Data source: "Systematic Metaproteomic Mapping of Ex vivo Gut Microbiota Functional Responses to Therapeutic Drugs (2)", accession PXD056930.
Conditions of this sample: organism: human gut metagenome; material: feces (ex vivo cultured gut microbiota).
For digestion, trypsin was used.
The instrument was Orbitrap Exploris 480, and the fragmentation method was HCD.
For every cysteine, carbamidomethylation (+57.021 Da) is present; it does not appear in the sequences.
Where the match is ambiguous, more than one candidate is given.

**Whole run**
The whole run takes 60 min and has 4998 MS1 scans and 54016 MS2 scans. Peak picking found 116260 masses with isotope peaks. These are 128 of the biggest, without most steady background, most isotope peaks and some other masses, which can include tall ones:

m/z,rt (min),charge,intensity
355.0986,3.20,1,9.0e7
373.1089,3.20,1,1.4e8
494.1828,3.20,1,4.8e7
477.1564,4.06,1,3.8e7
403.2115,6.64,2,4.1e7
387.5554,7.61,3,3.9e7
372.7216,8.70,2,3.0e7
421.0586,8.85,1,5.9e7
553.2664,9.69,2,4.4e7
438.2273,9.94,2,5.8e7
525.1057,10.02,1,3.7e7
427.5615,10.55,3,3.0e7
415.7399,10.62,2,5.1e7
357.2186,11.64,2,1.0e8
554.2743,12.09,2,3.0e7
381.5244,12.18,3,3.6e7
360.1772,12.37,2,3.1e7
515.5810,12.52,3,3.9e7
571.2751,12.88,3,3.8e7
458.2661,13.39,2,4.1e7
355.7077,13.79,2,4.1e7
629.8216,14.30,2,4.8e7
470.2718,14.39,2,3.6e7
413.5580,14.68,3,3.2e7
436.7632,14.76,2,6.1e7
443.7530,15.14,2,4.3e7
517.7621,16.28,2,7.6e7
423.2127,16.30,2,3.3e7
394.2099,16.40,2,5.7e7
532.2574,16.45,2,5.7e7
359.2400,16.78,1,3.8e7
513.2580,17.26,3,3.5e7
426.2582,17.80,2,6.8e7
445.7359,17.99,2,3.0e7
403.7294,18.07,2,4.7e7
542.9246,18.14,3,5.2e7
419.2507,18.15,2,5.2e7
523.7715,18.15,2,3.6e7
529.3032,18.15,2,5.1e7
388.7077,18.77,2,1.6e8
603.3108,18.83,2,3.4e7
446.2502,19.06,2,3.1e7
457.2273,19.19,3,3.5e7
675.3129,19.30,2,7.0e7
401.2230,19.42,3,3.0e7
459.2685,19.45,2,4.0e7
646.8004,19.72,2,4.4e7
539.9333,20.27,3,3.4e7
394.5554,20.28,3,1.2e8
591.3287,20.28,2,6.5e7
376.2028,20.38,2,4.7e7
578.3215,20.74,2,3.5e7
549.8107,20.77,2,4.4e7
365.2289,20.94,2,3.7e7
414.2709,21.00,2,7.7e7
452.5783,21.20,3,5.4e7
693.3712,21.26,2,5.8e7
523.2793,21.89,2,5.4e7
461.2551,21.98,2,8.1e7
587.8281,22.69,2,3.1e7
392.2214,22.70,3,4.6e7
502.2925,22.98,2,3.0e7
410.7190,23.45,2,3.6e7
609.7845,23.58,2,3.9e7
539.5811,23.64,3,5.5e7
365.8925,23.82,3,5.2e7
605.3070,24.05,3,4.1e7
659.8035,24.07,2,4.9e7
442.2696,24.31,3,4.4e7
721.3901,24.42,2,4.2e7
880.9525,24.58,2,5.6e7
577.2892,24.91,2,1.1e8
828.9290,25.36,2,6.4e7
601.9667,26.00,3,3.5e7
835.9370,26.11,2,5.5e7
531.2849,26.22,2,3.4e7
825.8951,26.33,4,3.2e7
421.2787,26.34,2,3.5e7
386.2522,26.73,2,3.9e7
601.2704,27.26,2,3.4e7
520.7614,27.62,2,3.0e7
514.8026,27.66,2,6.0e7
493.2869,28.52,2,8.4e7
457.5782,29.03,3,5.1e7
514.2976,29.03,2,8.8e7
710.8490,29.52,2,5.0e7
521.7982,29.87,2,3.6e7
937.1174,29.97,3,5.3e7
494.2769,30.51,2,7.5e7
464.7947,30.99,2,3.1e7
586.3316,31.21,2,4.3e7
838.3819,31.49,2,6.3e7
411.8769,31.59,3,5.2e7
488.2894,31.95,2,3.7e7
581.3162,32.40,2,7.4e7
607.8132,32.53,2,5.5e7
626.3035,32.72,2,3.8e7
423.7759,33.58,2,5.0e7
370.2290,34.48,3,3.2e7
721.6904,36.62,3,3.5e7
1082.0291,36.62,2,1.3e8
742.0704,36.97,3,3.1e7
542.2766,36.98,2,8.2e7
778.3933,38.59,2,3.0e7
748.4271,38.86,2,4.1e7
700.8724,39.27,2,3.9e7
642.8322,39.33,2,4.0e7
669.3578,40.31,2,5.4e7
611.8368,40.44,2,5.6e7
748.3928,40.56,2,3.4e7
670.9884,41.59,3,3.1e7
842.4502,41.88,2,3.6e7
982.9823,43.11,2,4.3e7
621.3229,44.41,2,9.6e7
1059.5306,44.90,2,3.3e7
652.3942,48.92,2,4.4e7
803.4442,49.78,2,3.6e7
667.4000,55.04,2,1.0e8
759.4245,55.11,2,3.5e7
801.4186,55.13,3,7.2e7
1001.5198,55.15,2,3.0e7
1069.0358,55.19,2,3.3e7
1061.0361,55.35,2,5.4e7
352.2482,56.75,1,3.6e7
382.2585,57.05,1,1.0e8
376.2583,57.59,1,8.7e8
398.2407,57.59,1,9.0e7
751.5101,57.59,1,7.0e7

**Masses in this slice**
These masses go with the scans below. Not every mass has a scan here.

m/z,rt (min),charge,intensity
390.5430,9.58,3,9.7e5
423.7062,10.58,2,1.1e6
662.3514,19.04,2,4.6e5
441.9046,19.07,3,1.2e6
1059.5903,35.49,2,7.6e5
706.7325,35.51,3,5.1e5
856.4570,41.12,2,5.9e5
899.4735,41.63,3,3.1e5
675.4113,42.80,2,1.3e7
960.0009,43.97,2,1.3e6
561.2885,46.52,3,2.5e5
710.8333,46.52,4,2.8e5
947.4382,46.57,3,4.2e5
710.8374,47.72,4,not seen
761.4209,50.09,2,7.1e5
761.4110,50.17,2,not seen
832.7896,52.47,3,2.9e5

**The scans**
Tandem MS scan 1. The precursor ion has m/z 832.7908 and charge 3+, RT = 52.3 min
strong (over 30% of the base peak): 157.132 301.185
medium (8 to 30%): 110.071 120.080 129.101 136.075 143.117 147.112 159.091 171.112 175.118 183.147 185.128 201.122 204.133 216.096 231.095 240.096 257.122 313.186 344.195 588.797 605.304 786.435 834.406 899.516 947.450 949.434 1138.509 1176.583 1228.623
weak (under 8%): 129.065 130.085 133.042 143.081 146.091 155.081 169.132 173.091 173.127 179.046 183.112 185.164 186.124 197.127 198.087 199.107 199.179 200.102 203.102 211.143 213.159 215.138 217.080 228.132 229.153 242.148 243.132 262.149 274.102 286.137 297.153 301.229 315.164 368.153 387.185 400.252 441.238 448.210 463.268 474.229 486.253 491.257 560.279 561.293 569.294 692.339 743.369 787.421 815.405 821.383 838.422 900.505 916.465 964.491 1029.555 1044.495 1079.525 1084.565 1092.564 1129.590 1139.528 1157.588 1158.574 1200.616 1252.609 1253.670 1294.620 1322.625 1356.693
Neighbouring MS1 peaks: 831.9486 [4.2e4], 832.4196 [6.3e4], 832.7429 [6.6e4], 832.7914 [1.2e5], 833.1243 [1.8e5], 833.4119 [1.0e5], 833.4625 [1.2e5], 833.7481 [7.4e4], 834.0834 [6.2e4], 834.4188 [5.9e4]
Interpretation: no reliable match

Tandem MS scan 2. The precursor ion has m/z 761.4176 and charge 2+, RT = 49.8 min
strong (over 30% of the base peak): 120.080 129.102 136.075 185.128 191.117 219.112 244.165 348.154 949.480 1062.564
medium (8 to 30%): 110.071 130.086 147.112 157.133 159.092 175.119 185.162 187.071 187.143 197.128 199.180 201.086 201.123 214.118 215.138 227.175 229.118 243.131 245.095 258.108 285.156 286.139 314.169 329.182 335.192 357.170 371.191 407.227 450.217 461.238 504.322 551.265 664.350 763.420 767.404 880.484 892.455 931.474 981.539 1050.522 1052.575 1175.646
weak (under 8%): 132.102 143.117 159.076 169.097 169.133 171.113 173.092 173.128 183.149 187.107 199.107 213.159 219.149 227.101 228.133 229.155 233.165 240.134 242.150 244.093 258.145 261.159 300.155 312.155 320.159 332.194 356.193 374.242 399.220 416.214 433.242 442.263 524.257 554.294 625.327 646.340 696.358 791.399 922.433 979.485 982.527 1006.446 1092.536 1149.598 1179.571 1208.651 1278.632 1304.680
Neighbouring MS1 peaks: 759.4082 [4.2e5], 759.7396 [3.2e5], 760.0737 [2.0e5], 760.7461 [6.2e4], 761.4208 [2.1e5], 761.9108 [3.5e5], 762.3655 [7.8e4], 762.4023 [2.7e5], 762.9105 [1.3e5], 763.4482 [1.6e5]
Interpretation: IAEGVATIAAAFYPK
Confidence: 0.99
Identified fragments: 120.08 = immonium F | 129.10 = y_1-H2O | 130.09 = y_1-NH3 | 136.08 = immonium Y | 147.11 = y_1 | 157.13 = a_2 | 185.13 = b_2 | 214.12 = int AAA | 228.13 = int GVA | 244.17 = y_2 | 258.11 = int AEG | 286.14 = int EGV | 314.17 = b_3 | 329.18 = int GVAT | 371.19 = b_4 | 407.23 = y_3 | 554.29 = y_4 | 625.33 = y_5 | 696.36 = y_6 | 767.40 = y_7 | 880.48 = y_8 | 981.54 = y_9 | 1052.58 = y_10 | 1208.65 = y_12
Probable second peptide in the scan: AGLADPNRPIGSFLFLGPTGVGK (3+, m/z 762.09): 242.15 = b_3 | 892.46 = b_9 | 1062.56 = b_11 | 1149.60 = b_12

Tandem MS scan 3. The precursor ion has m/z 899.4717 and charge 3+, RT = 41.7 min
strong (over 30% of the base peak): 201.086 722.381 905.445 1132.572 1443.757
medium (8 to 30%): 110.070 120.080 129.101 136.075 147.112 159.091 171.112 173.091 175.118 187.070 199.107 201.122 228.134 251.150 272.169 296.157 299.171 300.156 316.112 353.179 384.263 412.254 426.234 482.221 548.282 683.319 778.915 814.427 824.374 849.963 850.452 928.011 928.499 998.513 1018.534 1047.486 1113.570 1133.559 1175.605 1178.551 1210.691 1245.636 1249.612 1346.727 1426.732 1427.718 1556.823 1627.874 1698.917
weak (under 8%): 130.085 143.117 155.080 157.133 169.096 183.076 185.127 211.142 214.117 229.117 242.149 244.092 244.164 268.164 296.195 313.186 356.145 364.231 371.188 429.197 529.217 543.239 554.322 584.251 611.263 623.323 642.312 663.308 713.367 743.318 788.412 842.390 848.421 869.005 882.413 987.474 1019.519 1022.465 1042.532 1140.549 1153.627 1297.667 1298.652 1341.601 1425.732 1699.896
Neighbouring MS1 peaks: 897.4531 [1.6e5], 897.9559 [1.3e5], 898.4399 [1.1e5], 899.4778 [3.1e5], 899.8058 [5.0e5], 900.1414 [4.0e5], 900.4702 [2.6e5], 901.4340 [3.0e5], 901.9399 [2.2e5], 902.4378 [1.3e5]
Interpretation: EALGEENVGVAALPTINIGGKDCQLK
Confidence: 0.99
Identified fragments: 129.10 = y_1-H2O | 130.09 = y_1-NH3 | 143.12 = int LG-CO | 147.11 = y_1 | 157.13 = int AL-CO | 171.11 = int LG | 173.09 = a_2 | 183.08 = b_2-H2O | 185.13 = int AL | 187.07 = int GE | 199.11 = int PT | 201.09 = b_2 | 211.14 = int LP | 214.12 = int NV | 228.13 = int IN | 242.15 = int QL | 244.09 = int EN | 296.16 = b_3-H2O | 299.17 = int GVAA | 300.16 = int LGE | 316.11 = int GEE | 353.18 = b_4-H2O | 371.19 = b_4 | 426.23 = int PTIN | 429.20 = int LGEE | 482.22 = b_5-H2O | 548.28 = y_4 | 611.26 = b_6-H2O | 623.32 = y_11++ | 663.31 = y_5 | 713.37 = y_13-H2O++ | 722.38 = y_13++ | 743.32 = b_7 | 778.92 = y_14++ | 824.37 = b_8-H2O | 842.39 = b_8 | 848.42 = y_7 | 849.96 = y_16++ | 905.45 = y_8 | 928.01 = y_18++ | 1018.53 = y_9 | 1132.57 = y_10 | 1140.55 = b_12 | 1346.73 = y_12 | 1425.73 = y_13-H2O | 1426.73 = y_13-NH3 | 1443.76 = y_13 | 1556.82 = y_14 | 1627.87 = y_15 | 1698.92 = y_16

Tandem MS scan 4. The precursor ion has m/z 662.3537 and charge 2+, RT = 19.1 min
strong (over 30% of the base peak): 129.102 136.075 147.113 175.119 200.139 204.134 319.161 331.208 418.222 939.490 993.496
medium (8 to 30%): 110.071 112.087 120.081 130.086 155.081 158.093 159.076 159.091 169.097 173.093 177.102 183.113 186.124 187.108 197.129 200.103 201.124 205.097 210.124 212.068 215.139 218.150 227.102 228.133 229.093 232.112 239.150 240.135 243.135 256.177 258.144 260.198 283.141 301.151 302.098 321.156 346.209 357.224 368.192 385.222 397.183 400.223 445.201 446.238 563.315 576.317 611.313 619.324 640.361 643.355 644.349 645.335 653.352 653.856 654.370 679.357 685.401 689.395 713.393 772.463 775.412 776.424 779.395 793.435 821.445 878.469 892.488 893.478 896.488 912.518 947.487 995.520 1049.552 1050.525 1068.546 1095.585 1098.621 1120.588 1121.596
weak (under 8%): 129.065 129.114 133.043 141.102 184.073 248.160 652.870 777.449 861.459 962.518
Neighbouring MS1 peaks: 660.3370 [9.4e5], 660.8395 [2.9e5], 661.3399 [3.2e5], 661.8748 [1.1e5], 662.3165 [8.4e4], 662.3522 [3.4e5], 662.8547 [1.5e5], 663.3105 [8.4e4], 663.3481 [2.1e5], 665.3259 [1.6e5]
Interpretation: VREPEPLGN(deam)GVR
Confidence: 0.99
Identified fragments: 112.09 = immonium R-NH3 | 129.11 = immonium R | 158.09 = y_1-NH3 | 175.12 = y_1 | 239.15 = b_2-NH3 | 256.18 = b_2 | 331.21 = y_3 | 357.22 = a_3 | 368.19 = b_3-NH3 | 385.22 = b_3 | 446.24 = y_4 | 611.31 = b_5 | 653.35 = precursor-H2O++ | 653.86 = precursor-H2O++ iso1 | 713.39 = y_7 | 821.45 = b_7 | 861.46 = b_8-NH3 | 878.47 = b_8 | 939.49 = y_9 | 993.50 = b_9 | 1050.53 = b_10 | 1068.55 = y_10

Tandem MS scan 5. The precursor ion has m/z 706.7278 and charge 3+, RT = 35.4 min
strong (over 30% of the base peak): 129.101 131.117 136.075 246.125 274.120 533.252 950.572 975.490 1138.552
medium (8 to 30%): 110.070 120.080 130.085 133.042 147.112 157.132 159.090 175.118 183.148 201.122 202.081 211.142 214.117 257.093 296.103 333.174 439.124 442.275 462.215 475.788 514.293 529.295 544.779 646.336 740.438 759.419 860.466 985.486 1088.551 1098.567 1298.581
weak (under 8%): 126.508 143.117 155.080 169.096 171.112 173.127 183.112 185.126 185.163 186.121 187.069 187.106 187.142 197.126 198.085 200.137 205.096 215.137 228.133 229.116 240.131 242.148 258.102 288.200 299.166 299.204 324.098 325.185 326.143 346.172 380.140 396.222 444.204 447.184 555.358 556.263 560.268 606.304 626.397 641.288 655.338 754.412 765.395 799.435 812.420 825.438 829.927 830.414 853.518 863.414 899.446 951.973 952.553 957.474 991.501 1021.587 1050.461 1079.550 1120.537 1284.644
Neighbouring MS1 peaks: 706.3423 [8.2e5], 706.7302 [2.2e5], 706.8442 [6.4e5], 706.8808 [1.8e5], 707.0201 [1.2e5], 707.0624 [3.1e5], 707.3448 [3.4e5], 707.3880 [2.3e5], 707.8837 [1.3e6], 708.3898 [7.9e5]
Interpretation: AAVQEGVVAGGGTAPINAIPAVR
Confidence: 0.90
Identified fragments: 175.12 = y_1 | 242.15 = b_3 | 442.28 = y_4 | 475.79 = y_9++ | 555.36 = y_5 | 556.26 = b_6 | 626.40 = y_6 | 655.34 = b_7 | 740.44 = y_7 | 754.41 = b_8 | 825.44 = b_9 | 853.52 = y_8 | 950.57 = y_9 | 1079.55 = b_13-H2O

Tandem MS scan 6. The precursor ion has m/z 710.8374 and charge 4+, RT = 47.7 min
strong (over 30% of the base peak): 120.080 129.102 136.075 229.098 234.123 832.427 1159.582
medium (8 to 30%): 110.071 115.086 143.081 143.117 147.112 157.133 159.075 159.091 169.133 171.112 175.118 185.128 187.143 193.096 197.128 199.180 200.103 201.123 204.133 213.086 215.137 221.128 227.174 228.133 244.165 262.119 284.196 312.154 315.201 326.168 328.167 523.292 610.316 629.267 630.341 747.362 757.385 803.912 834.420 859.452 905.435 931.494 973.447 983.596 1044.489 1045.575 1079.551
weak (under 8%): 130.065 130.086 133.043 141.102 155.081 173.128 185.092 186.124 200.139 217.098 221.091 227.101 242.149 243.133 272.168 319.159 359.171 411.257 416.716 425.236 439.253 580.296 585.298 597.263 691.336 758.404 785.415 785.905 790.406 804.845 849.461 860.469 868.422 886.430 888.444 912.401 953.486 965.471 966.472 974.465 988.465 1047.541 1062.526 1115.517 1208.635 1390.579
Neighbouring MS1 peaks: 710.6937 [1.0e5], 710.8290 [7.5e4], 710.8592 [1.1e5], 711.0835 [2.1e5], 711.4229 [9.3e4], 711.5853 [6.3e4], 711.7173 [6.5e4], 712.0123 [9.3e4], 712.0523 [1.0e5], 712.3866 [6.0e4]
Interpretation: AAGYELGKDITLAM(ox)DCAASEFYKDGK
Confidence: 0.95
Identified fragments: 115.09 = a_2 | 120.08 = immonium F | 129.10 = y_1-H2O | 130.09 = y_1-NH3 | 133.04 = immonium C(cam) | 136.08 = immonium Y | 143.08 = b_2 | 147.11 = y_1 | 186.12 = y_2-H2O | 200.10 = b_3 | 204.13 = y_2 | 319.16 = y_3 | 610.32 = y_5 | 757.39 = y_6 | 790.41 = b_8 | 804.85 = y_14++ | 868.42 = y_7-H2O | 886.43 = y_7 | 905.44 = b_9 | 973.45 = y_8 | 1044.49 = y_9 | 1115.52 = y_10 | 1390.58 = y_12

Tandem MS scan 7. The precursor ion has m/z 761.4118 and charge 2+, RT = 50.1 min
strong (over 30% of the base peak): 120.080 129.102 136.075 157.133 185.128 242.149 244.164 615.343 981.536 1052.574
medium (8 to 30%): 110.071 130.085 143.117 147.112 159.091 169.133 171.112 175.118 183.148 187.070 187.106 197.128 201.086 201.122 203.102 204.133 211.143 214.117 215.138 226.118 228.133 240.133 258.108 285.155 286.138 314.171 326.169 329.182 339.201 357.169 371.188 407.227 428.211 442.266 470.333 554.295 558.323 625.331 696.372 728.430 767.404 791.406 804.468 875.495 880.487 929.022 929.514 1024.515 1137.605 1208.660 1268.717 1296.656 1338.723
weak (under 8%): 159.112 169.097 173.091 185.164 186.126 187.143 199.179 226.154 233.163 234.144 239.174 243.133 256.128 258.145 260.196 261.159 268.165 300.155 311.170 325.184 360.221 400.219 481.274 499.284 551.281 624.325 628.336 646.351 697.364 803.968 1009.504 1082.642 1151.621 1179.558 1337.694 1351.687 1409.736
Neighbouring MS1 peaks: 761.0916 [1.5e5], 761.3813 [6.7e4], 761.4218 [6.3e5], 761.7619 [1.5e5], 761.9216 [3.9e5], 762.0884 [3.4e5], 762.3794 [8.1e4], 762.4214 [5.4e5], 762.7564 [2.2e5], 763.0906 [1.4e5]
The same precursor as scan 2 and at about the same time. Shared peaks include scan 2's y_4, y_5, y_6, y_7, y_8, y_9, y_10 and y_12.
Interpretation: IAEGVATIAAAFYPK
Confidence: 0.90
Identified fragments: 120.08 = immonium F | 129.10 = y_1-H2O | 130.09 = y_1-NH3 | 136.08 = immonium Y | 147.11 = y_1 | 157.13 = a_2 | 185.13 = b_2 | 214.12 = int AAA | 226.15 = y_2-H2O | 228.13 = int GVA | 244.16 = y_2 | 258.11 = int AEG | 286.14 = int EGV | 314.17 = b_3 | 329.18 = int GVAT | 371.19 = b_4 | 407.23 = y_3 | 554.30 = y_4 | 625.33 = y_5 | 696.37 = y_6 | 767.40 = y_7 | 880.49 = y_8 | 981.54 = y_9 | 1052.57 = y_10 | 1208.66 = y_12 | 1337.69 = y_13
Probable second peptide in the scan: AGLADPNRPIGSFLFLGPTGVGK (3+, m/z 762.09): 204.13 = y_2 | 242.15 = b_3 | 360.22 = y_4 | 428.21 = b_5 | 558.32 = y_6 | 615.34 = y_7 | 728.43 = y_8 | 875.50 = y_9 | 1296.66 = b_13

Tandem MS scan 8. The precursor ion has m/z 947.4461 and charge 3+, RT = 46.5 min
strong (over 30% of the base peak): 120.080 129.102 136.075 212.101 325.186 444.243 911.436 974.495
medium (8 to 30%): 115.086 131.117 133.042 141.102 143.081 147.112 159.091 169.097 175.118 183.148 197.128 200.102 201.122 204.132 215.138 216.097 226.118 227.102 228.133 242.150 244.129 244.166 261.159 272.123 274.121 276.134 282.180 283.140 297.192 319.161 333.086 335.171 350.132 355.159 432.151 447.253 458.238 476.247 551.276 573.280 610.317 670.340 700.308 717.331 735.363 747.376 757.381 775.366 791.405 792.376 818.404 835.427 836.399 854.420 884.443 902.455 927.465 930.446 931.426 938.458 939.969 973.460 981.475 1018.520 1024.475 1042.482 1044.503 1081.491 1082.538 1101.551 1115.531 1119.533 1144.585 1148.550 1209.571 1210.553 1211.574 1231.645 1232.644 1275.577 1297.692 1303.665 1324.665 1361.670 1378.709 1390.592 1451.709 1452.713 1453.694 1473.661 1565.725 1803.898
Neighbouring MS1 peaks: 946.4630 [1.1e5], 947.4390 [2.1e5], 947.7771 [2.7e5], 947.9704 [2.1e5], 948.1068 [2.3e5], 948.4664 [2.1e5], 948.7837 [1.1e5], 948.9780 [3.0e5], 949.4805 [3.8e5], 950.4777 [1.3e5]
The same neutral mass as scan 6, at another charge. The peaks in common include that scan's y_2, y_3, y_5, y_6, y_8, y_9, y_10 and y_12.
Interpretation: AAGYELGKDITLAM(ox)DCAASEFYKDGK
Confidence: 0.98
Identified fragments: 115.09 = a_2 | 120.08 = immonium F | 129.10 = y_1-H2O | 133.04 = immonium C(cam) | 136.08 = immonium Y | 143.08 = b_2 | 147.11 = y_1 | 200.10 = b_3 | 204.13 = y_2 | 319.16 = y_3 | 350.13 = int GYE | 447.25 = y_4 | 551.28 = b_11-H2O++ | 610.32 = y_5 | 757.38 = y_6 | 973.46 = y_8 | 1018.52 = b_10 | 1042.48 = b_20++ | 1044.50 = y_9 | 1081.49 = y_19-NH3++ | 1101.55 = b_11-H2O | 1115.53 = y_10 | 1232.64 = b_12 | 1275.58 = y_11 | 1303.67 = b_13 | 1390.59 = y_12 | 1565.73 = b_15

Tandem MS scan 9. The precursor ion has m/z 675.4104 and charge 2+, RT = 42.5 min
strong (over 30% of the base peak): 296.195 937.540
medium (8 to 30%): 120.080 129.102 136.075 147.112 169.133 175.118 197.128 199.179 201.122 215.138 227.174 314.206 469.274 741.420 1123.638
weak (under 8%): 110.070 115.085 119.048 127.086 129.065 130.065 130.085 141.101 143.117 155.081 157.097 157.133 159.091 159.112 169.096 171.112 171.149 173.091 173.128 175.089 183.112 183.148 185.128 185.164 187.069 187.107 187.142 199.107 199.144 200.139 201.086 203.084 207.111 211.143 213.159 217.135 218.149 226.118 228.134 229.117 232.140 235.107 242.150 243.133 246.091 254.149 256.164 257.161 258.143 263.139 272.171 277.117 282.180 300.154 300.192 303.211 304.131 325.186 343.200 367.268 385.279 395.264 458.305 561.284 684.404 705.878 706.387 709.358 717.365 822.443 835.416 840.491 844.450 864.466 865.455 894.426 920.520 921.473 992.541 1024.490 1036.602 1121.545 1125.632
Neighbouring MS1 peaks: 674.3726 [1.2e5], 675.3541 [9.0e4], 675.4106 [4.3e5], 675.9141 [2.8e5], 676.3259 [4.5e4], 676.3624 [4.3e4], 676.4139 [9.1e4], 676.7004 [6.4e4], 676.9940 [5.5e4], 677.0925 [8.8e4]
Interpretation: ILSVPVGPELIGR
Confidence: 0.99
Identified fragments: 127.09 = int GP-CO | 129.10 = int VG-CO | 143.12 = int IG-CO | 155.08 = int GP | 157.10 = int VG | 159.11 = int SV-CO | 169.10 = int SV-H2O | 169.13 = int VP-CO | 171.11 = int IG | 173.13 = int LS-CO | 175.12 = y_1 | 183.11 = int LS-H2O | 187.11 = int SV | 197.13 = int VP | 199.18 = a_2 | 201.12 = int LS | 215.14 = int EL-CO | 227.17 = b_2 | 232.14 = y_2 | 243.13 = int EL | 254.15 = int PVG | 282.18 = int LSV-H2O | 296.20 = b_3-H2O | 300.19 = int LSV | 314.21 = b_3 | 395.26 = b_4-H2O | 458.31 = y_4 | 469.27 = y_9++ | 684.40 = y_6 | 741.42 = y_7 | 840.49 = y_8 | 920.52 = y_9-NH3 | 937.54 = y_9 | 1036.60 = y_10 | 1123.64 = y_11

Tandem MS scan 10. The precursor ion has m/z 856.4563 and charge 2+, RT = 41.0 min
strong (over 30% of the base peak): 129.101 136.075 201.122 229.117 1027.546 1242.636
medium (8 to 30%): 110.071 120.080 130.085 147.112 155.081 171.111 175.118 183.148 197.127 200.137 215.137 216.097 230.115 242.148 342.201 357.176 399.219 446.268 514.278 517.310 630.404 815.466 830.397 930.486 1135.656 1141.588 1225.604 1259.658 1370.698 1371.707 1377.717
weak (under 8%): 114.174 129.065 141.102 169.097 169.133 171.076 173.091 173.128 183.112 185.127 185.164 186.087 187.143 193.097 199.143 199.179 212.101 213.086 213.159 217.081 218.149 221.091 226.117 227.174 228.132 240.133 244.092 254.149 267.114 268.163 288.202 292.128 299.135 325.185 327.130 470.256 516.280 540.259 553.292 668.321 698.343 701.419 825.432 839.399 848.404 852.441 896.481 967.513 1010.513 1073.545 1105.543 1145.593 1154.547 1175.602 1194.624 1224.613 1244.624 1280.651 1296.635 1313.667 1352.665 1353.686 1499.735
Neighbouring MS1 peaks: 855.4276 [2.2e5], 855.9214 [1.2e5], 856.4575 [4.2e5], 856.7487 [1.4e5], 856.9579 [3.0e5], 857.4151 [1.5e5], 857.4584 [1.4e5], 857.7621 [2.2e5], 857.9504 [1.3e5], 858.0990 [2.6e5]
Interpretation: DLLGATNPDNALAGTLR
Confidence: 0.99
Identified fragments: 129.07 = int GA | 155.08 = int AT-H2O | 171.11 = int LG | 173.09 = int AT | 175.12 = y_1 | 185.13 = int AL | 186.09 = int NA | 187.14 = int TL-CO | 197.13 = int TL-H2O | 199.18 = int LL-CO | 201.12 = a_2 | 212.10 = int NP | 213.09 = int PD | 215.14 = int TL | 216.10 = int TN | 227.17 = int LL | 229.12 = b_2 | 242.15 = int LGA | 288.20 = y_2 | 327.13 = int NPD | 342.20 = b_3 | 399.22 = b_4 | 446.27 = y_4 | 470.26 = b_5 | 514.28 = y_10++ | 517.31 = y_5 | 553.29 = b_6-H2O | 668.32 = b_7-NH3 | 701.42 = y_7 | 815.47 = y_8 | 930.49 = y_9 | 1010.51 = y_10-NH3 | 1027.55 = y_10 | 1141.59 = y_11 | 1224.61 = y_12-H2O | 1225.60 = y_12-NH3 | 1242.64 = y_12 | 1296.64 = y_13-NH3 | 1313.67 = y_13 | 1352.67 = y_14-H2O | 1353.69 = y_14-NH3 | 1370.70 = y_14 | 1371.71 = y_14 iso1

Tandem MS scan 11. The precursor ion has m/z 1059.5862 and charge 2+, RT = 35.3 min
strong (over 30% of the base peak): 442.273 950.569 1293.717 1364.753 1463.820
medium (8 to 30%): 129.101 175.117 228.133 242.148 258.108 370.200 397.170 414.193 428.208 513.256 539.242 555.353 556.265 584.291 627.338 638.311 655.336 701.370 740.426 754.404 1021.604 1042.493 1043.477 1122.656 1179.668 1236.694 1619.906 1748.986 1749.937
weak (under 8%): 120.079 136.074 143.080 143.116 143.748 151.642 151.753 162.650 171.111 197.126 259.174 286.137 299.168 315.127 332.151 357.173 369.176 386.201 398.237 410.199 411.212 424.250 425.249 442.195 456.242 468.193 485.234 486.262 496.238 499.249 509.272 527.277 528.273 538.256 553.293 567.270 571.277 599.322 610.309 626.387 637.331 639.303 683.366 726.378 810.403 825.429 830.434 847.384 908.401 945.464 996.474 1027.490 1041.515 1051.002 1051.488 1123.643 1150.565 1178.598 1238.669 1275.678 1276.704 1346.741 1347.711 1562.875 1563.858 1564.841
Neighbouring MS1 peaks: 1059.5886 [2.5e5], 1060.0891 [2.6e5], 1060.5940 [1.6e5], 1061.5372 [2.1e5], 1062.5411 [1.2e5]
Same neutral mass as scan 5, in a different charge state and at about the same time. Shared peaks include scan 5's b_7, b_8, y_1, y_4, y_5, y_6, y_7 and y_9.
Interpretation: AAVQEGVVAGGGTAPINAIPAVR
Confidence: 0.99
Identified fragments: 143.08 = b_2 | 143.12 = int AV-CO | 171.11 = int AV | 175.12 = y_1 | 228.13 = int VQ | 242.15 = b_3 | 258.11 = int QE | 286.14 = int EGV | 299.17 = int AVQ | 315.13 = int QEG | 357.17 = int VQE | 370.20 = b_4 | 414.19 = int VQEG | 425.25 = y_4-NH3 | 428.21 = int AVQE | 442.27 = y_4 | 499.25 = b_5 | 528.27 = a_6 | 538.26 = b_6-H2O | 539.24 = b_6-NH3 | 555.35 = y_5 | 556.27 = b_6 | 626.39 = y_6 | 627.34 = a_7 | 637.33 = b_7-H2O | 638.31 = b_7-NH3 | 655.34 = b_7 | 740.43 = y_7 | 754.40 = b_8 | 950.57 = y_9 | 1021.60 = y_10 | 1122.66 = y_11 | 1150.57 = b_14-H2O | 1179.67 = y_12 | 1236.69 = y_13 | 1293.72 = y_14 | 1346.74 = y_15-H2O | 1347.71 = y_15-NH3 | 1364.75 = y_15 | 1463.82 = y_16 | 1562.88 = y_17 | 1619.91 = y_18

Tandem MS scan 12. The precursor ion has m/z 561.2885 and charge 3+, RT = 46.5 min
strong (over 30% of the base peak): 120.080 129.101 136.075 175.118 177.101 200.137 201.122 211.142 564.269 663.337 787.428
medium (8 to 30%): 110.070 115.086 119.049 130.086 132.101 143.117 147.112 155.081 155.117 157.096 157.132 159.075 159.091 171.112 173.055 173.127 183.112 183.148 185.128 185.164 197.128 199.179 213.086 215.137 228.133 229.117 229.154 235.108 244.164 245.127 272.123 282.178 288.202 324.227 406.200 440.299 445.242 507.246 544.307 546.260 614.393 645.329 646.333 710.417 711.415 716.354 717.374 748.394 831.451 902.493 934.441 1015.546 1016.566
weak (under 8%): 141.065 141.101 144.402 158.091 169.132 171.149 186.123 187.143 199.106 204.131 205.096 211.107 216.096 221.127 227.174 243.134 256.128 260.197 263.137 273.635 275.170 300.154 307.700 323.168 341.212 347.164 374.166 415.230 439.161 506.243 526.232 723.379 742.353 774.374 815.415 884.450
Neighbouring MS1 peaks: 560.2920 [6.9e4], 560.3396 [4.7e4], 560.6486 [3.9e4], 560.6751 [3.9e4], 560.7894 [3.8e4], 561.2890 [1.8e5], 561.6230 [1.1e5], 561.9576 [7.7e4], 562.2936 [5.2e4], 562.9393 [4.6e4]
Interpretation: no confident match

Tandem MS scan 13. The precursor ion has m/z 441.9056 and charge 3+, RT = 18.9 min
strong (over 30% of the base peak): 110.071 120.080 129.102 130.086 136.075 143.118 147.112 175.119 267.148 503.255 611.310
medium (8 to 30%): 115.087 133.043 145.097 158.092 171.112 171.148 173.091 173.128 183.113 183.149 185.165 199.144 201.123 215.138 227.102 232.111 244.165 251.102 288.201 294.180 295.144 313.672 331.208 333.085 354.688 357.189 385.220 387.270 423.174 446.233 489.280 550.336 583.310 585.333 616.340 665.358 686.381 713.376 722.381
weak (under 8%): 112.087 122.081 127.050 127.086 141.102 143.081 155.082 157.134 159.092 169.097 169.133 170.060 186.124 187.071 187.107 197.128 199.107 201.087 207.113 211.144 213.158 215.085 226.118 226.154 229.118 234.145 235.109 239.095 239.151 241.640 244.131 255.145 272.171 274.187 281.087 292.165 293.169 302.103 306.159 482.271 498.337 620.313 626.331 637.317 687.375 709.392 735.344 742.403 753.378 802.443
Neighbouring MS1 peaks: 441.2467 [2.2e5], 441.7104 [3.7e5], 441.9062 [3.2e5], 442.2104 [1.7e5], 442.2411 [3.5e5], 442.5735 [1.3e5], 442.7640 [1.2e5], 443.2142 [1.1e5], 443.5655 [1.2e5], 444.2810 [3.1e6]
Same neutral mass as scan 4, at another charge and at about the same time. The peaks in common include that scan's b_3, b_5, y_1, y_3 and y_4.
Interpretation: VREPEPLGN(deam)GVR
Confidence: 0.99
Identified fragments: 112.09 = immonium R-NH3 | 120.08 = b_2-NH3++ | 158.09 = y_1-NH3 | 175.12 = y_1 | 239.15 = b_2-NH3 | 241.64 = b_4++ | 274.19 = y_2 | 306.16 = b_5++ | 331.21 = y_3 | 354.69 = b_6++ | 385.22 = b_3 | 446.23 = y_4 | 482.27 = b_4 | 503.26 = y_5 | 611.31 = b_5 | 616.34 = y_6

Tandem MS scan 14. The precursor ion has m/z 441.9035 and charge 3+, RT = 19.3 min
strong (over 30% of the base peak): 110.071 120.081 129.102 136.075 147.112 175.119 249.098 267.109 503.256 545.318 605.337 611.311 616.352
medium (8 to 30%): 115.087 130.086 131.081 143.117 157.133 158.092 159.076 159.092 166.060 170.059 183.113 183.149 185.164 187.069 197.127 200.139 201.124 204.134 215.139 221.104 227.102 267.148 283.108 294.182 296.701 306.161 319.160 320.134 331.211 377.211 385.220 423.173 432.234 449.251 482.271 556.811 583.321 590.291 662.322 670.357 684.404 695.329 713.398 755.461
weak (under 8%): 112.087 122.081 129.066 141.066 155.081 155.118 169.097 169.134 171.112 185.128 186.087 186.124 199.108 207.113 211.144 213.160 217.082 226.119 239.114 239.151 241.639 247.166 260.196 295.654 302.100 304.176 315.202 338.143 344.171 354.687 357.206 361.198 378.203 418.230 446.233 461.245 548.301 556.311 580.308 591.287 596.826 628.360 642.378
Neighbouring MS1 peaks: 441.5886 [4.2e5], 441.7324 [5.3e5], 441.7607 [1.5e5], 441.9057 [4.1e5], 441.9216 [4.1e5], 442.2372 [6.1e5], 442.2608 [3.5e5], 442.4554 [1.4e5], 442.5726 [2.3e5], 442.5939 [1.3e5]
The same neutral mass as scan 4, in a different charge state and at about the same time. Shared peaks include scan 4's b_3, b_5, y_1, y_3, y_4 and y_7.
Interpretation: VREPEPLGN(deam)GVR
Confidence: 0.99
Identified fragments: 112.09 = immonium R-NH3 | 120.08 = b_2-NH3++ | 158.09 = y_1-NH3 | 175.12 = y_1 | 239.15 = b_2-NH3 | 241.64 = b_4++ | 306.16 = b_5++ | 331.21 = y_3 | 354.69 = b_6++ | 357.21 = y_7++ | 385.22 = b_3 | 446.23 = y_4 | 461.25 = y_9-H2O++ | 482.27 = b_4 | 503.26 = y_5 | 583.32 = a_5 | 611.31 = b_5 | 616.35 = y_6 | 713.40 = y_7

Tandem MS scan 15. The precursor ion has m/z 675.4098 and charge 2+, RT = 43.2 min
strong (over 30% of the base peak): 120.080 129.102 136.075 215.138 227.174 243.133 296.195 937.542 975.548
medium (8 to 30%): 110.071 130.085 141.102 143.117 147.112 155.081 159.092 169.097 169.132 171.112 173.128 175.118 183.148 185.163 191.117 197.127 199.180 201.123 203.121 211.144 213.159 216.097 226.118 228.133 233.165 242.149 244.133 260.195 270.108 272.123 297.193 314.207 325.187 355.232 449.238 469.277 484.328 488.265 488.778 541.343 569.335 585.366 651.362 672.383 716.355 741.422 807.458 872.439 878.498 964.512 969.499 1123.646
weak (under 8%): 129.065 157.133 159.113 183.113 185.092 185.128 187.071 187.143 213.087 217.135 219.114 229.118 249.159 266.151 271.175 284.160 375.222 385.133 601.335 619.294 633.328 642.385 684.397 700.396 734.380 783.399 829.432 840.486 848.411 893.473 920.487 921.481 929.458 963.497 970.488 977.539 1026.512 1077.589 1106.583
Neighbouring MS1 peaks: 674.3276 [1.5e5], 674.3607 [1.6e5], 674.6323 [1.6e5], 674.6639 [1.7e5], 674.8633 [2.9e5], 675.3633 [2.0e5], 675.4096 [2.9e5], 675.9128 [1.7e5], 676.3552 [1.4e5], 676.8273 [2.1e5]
Same precursor as scan 9. Recurring here: that scan's b_3, y_1, y_6, y_7, y_8, y_9, y_9++ and y_11.
Interpretation: ILSVPVGPELIGR
Confidence: 0.99
Identified fragments: 175.12 = y_1 | 199.18 = a_2 | 227.17 = b_2 | 296.20 = b_3-H2O | 314.21 = b_3 | 469.28 = y_9++ | 569.34 = y_5-H2O | 684.40 = y_6 | 741.42 = y_7 | 840.49 = y_8 | 937.54 = y_9 | 1123.65 = y_11

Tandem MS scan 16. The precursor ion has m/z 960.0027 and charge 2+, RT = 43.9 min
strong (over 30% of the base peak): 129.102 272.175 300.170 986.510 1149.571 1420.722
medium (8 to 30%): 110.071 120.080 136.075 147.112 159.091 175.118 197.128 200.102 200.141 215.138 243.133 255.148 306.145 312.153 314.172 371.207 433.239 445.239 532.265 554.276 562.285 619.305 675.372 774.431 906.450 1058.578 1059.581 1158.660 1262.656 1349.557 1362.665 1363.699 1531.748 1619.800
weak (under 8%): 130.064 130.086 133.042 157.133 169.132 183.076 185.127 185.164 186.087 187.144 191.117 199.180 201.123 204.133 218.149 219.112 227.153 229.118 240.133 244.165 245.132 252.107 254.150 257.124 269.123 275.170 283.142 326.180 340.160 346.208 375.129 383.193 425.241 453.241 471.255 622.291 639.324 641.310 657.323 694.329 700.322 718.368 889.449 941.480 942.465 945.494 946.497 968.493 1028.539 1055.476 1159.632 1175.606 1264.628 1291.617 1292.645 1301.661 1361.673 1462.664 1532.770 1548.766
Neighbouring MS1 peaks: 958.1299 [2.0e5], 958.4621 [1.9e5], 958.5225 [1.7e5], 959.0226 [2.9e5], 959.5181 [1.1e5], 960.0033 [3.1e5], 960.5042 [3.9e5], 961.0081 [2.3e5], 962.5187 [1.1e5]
Interpretation: WLAQGTIYPDVIESAGAK
Confidence: 0.99
Identified fragments: 129.10 = y_1-H2O | 130.09 = y_1-NH3 | 136.08 = immonium Y | 147.11 = y_1 | 157.13 = int LA-CO | 159.09 = immonium W | 185.13 = int LA | 186.09 = int QG | 187.14 = int TI-CO | 197.13 = int TI-H2O | 200.10 = int AQ | 201.12 = y_2-NH3 | 215.14 = int TI | 218.15 = y_2 | 243.13 = int IE | 257.12 = int AQG | 272.18 = a_2 | 275.17 = y_3 | 300.17 = b_2 | 312.15 = int PDV | 346.21 = y_4 | 371.21 = b_3 | 425.24 = int PDVI | 433.24 = y_5 | 445.24 = y_9++ | 554.28 = int PDVIE | 562.29 = y_6 | 639.32 = b_6-H2O | 641.31 = int PDVIES | 657.32 = b_6 | 675.37 = y_7 | 774.43 = y_8 | 889.45 = y_9 | 968.49 = y_10-H2O | 986.51 = y_10 | 1149.57 = y_11 | 1262.66 = y_12 | 1363.70 = y_13 | 1420.72 = y_14 | 1531.75 = y_15-NH3 | 1548.77 = y_15 | 1619.80 = y_16

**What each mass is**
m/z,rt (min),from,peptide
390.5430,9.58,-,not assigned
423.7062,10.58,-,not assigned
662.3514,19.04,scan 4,VREPEPLGN(deam)GVR
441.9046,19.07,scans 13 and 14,VREPEPLGN(deam)GVR
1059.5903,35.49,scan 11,AAVQEGVVAGGGTAPINAIPAVR
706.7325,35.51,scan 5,AAVQEGVVAGGGTAPINAIPAVR
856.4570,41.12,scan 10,DLLGATNPDNALAGTLR
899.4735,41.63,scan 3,EALGEENVGVAALPTINIGGKDCQLK
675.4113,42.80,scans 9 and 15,ILSVPVGPELIGR
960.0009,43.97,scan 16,WLAQGTIYPDVIESAGAK
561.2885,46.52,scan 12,not assigned
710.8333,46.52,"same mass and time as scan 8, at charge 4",AAGYELGKDITLAM(ox)DCAASEFYKDGK
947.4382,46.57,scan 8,AAGYELGKDITLAM(ox)DCAASEFYKDGK
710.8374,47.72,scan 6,AAGYELGKDITLAM(ox)DCAASEFYKDGK
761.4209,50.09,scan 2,IAEGVATIAAAFYPK
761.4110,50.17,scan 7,IAEGVATIAAAFYPK
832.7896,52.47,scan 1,not assigned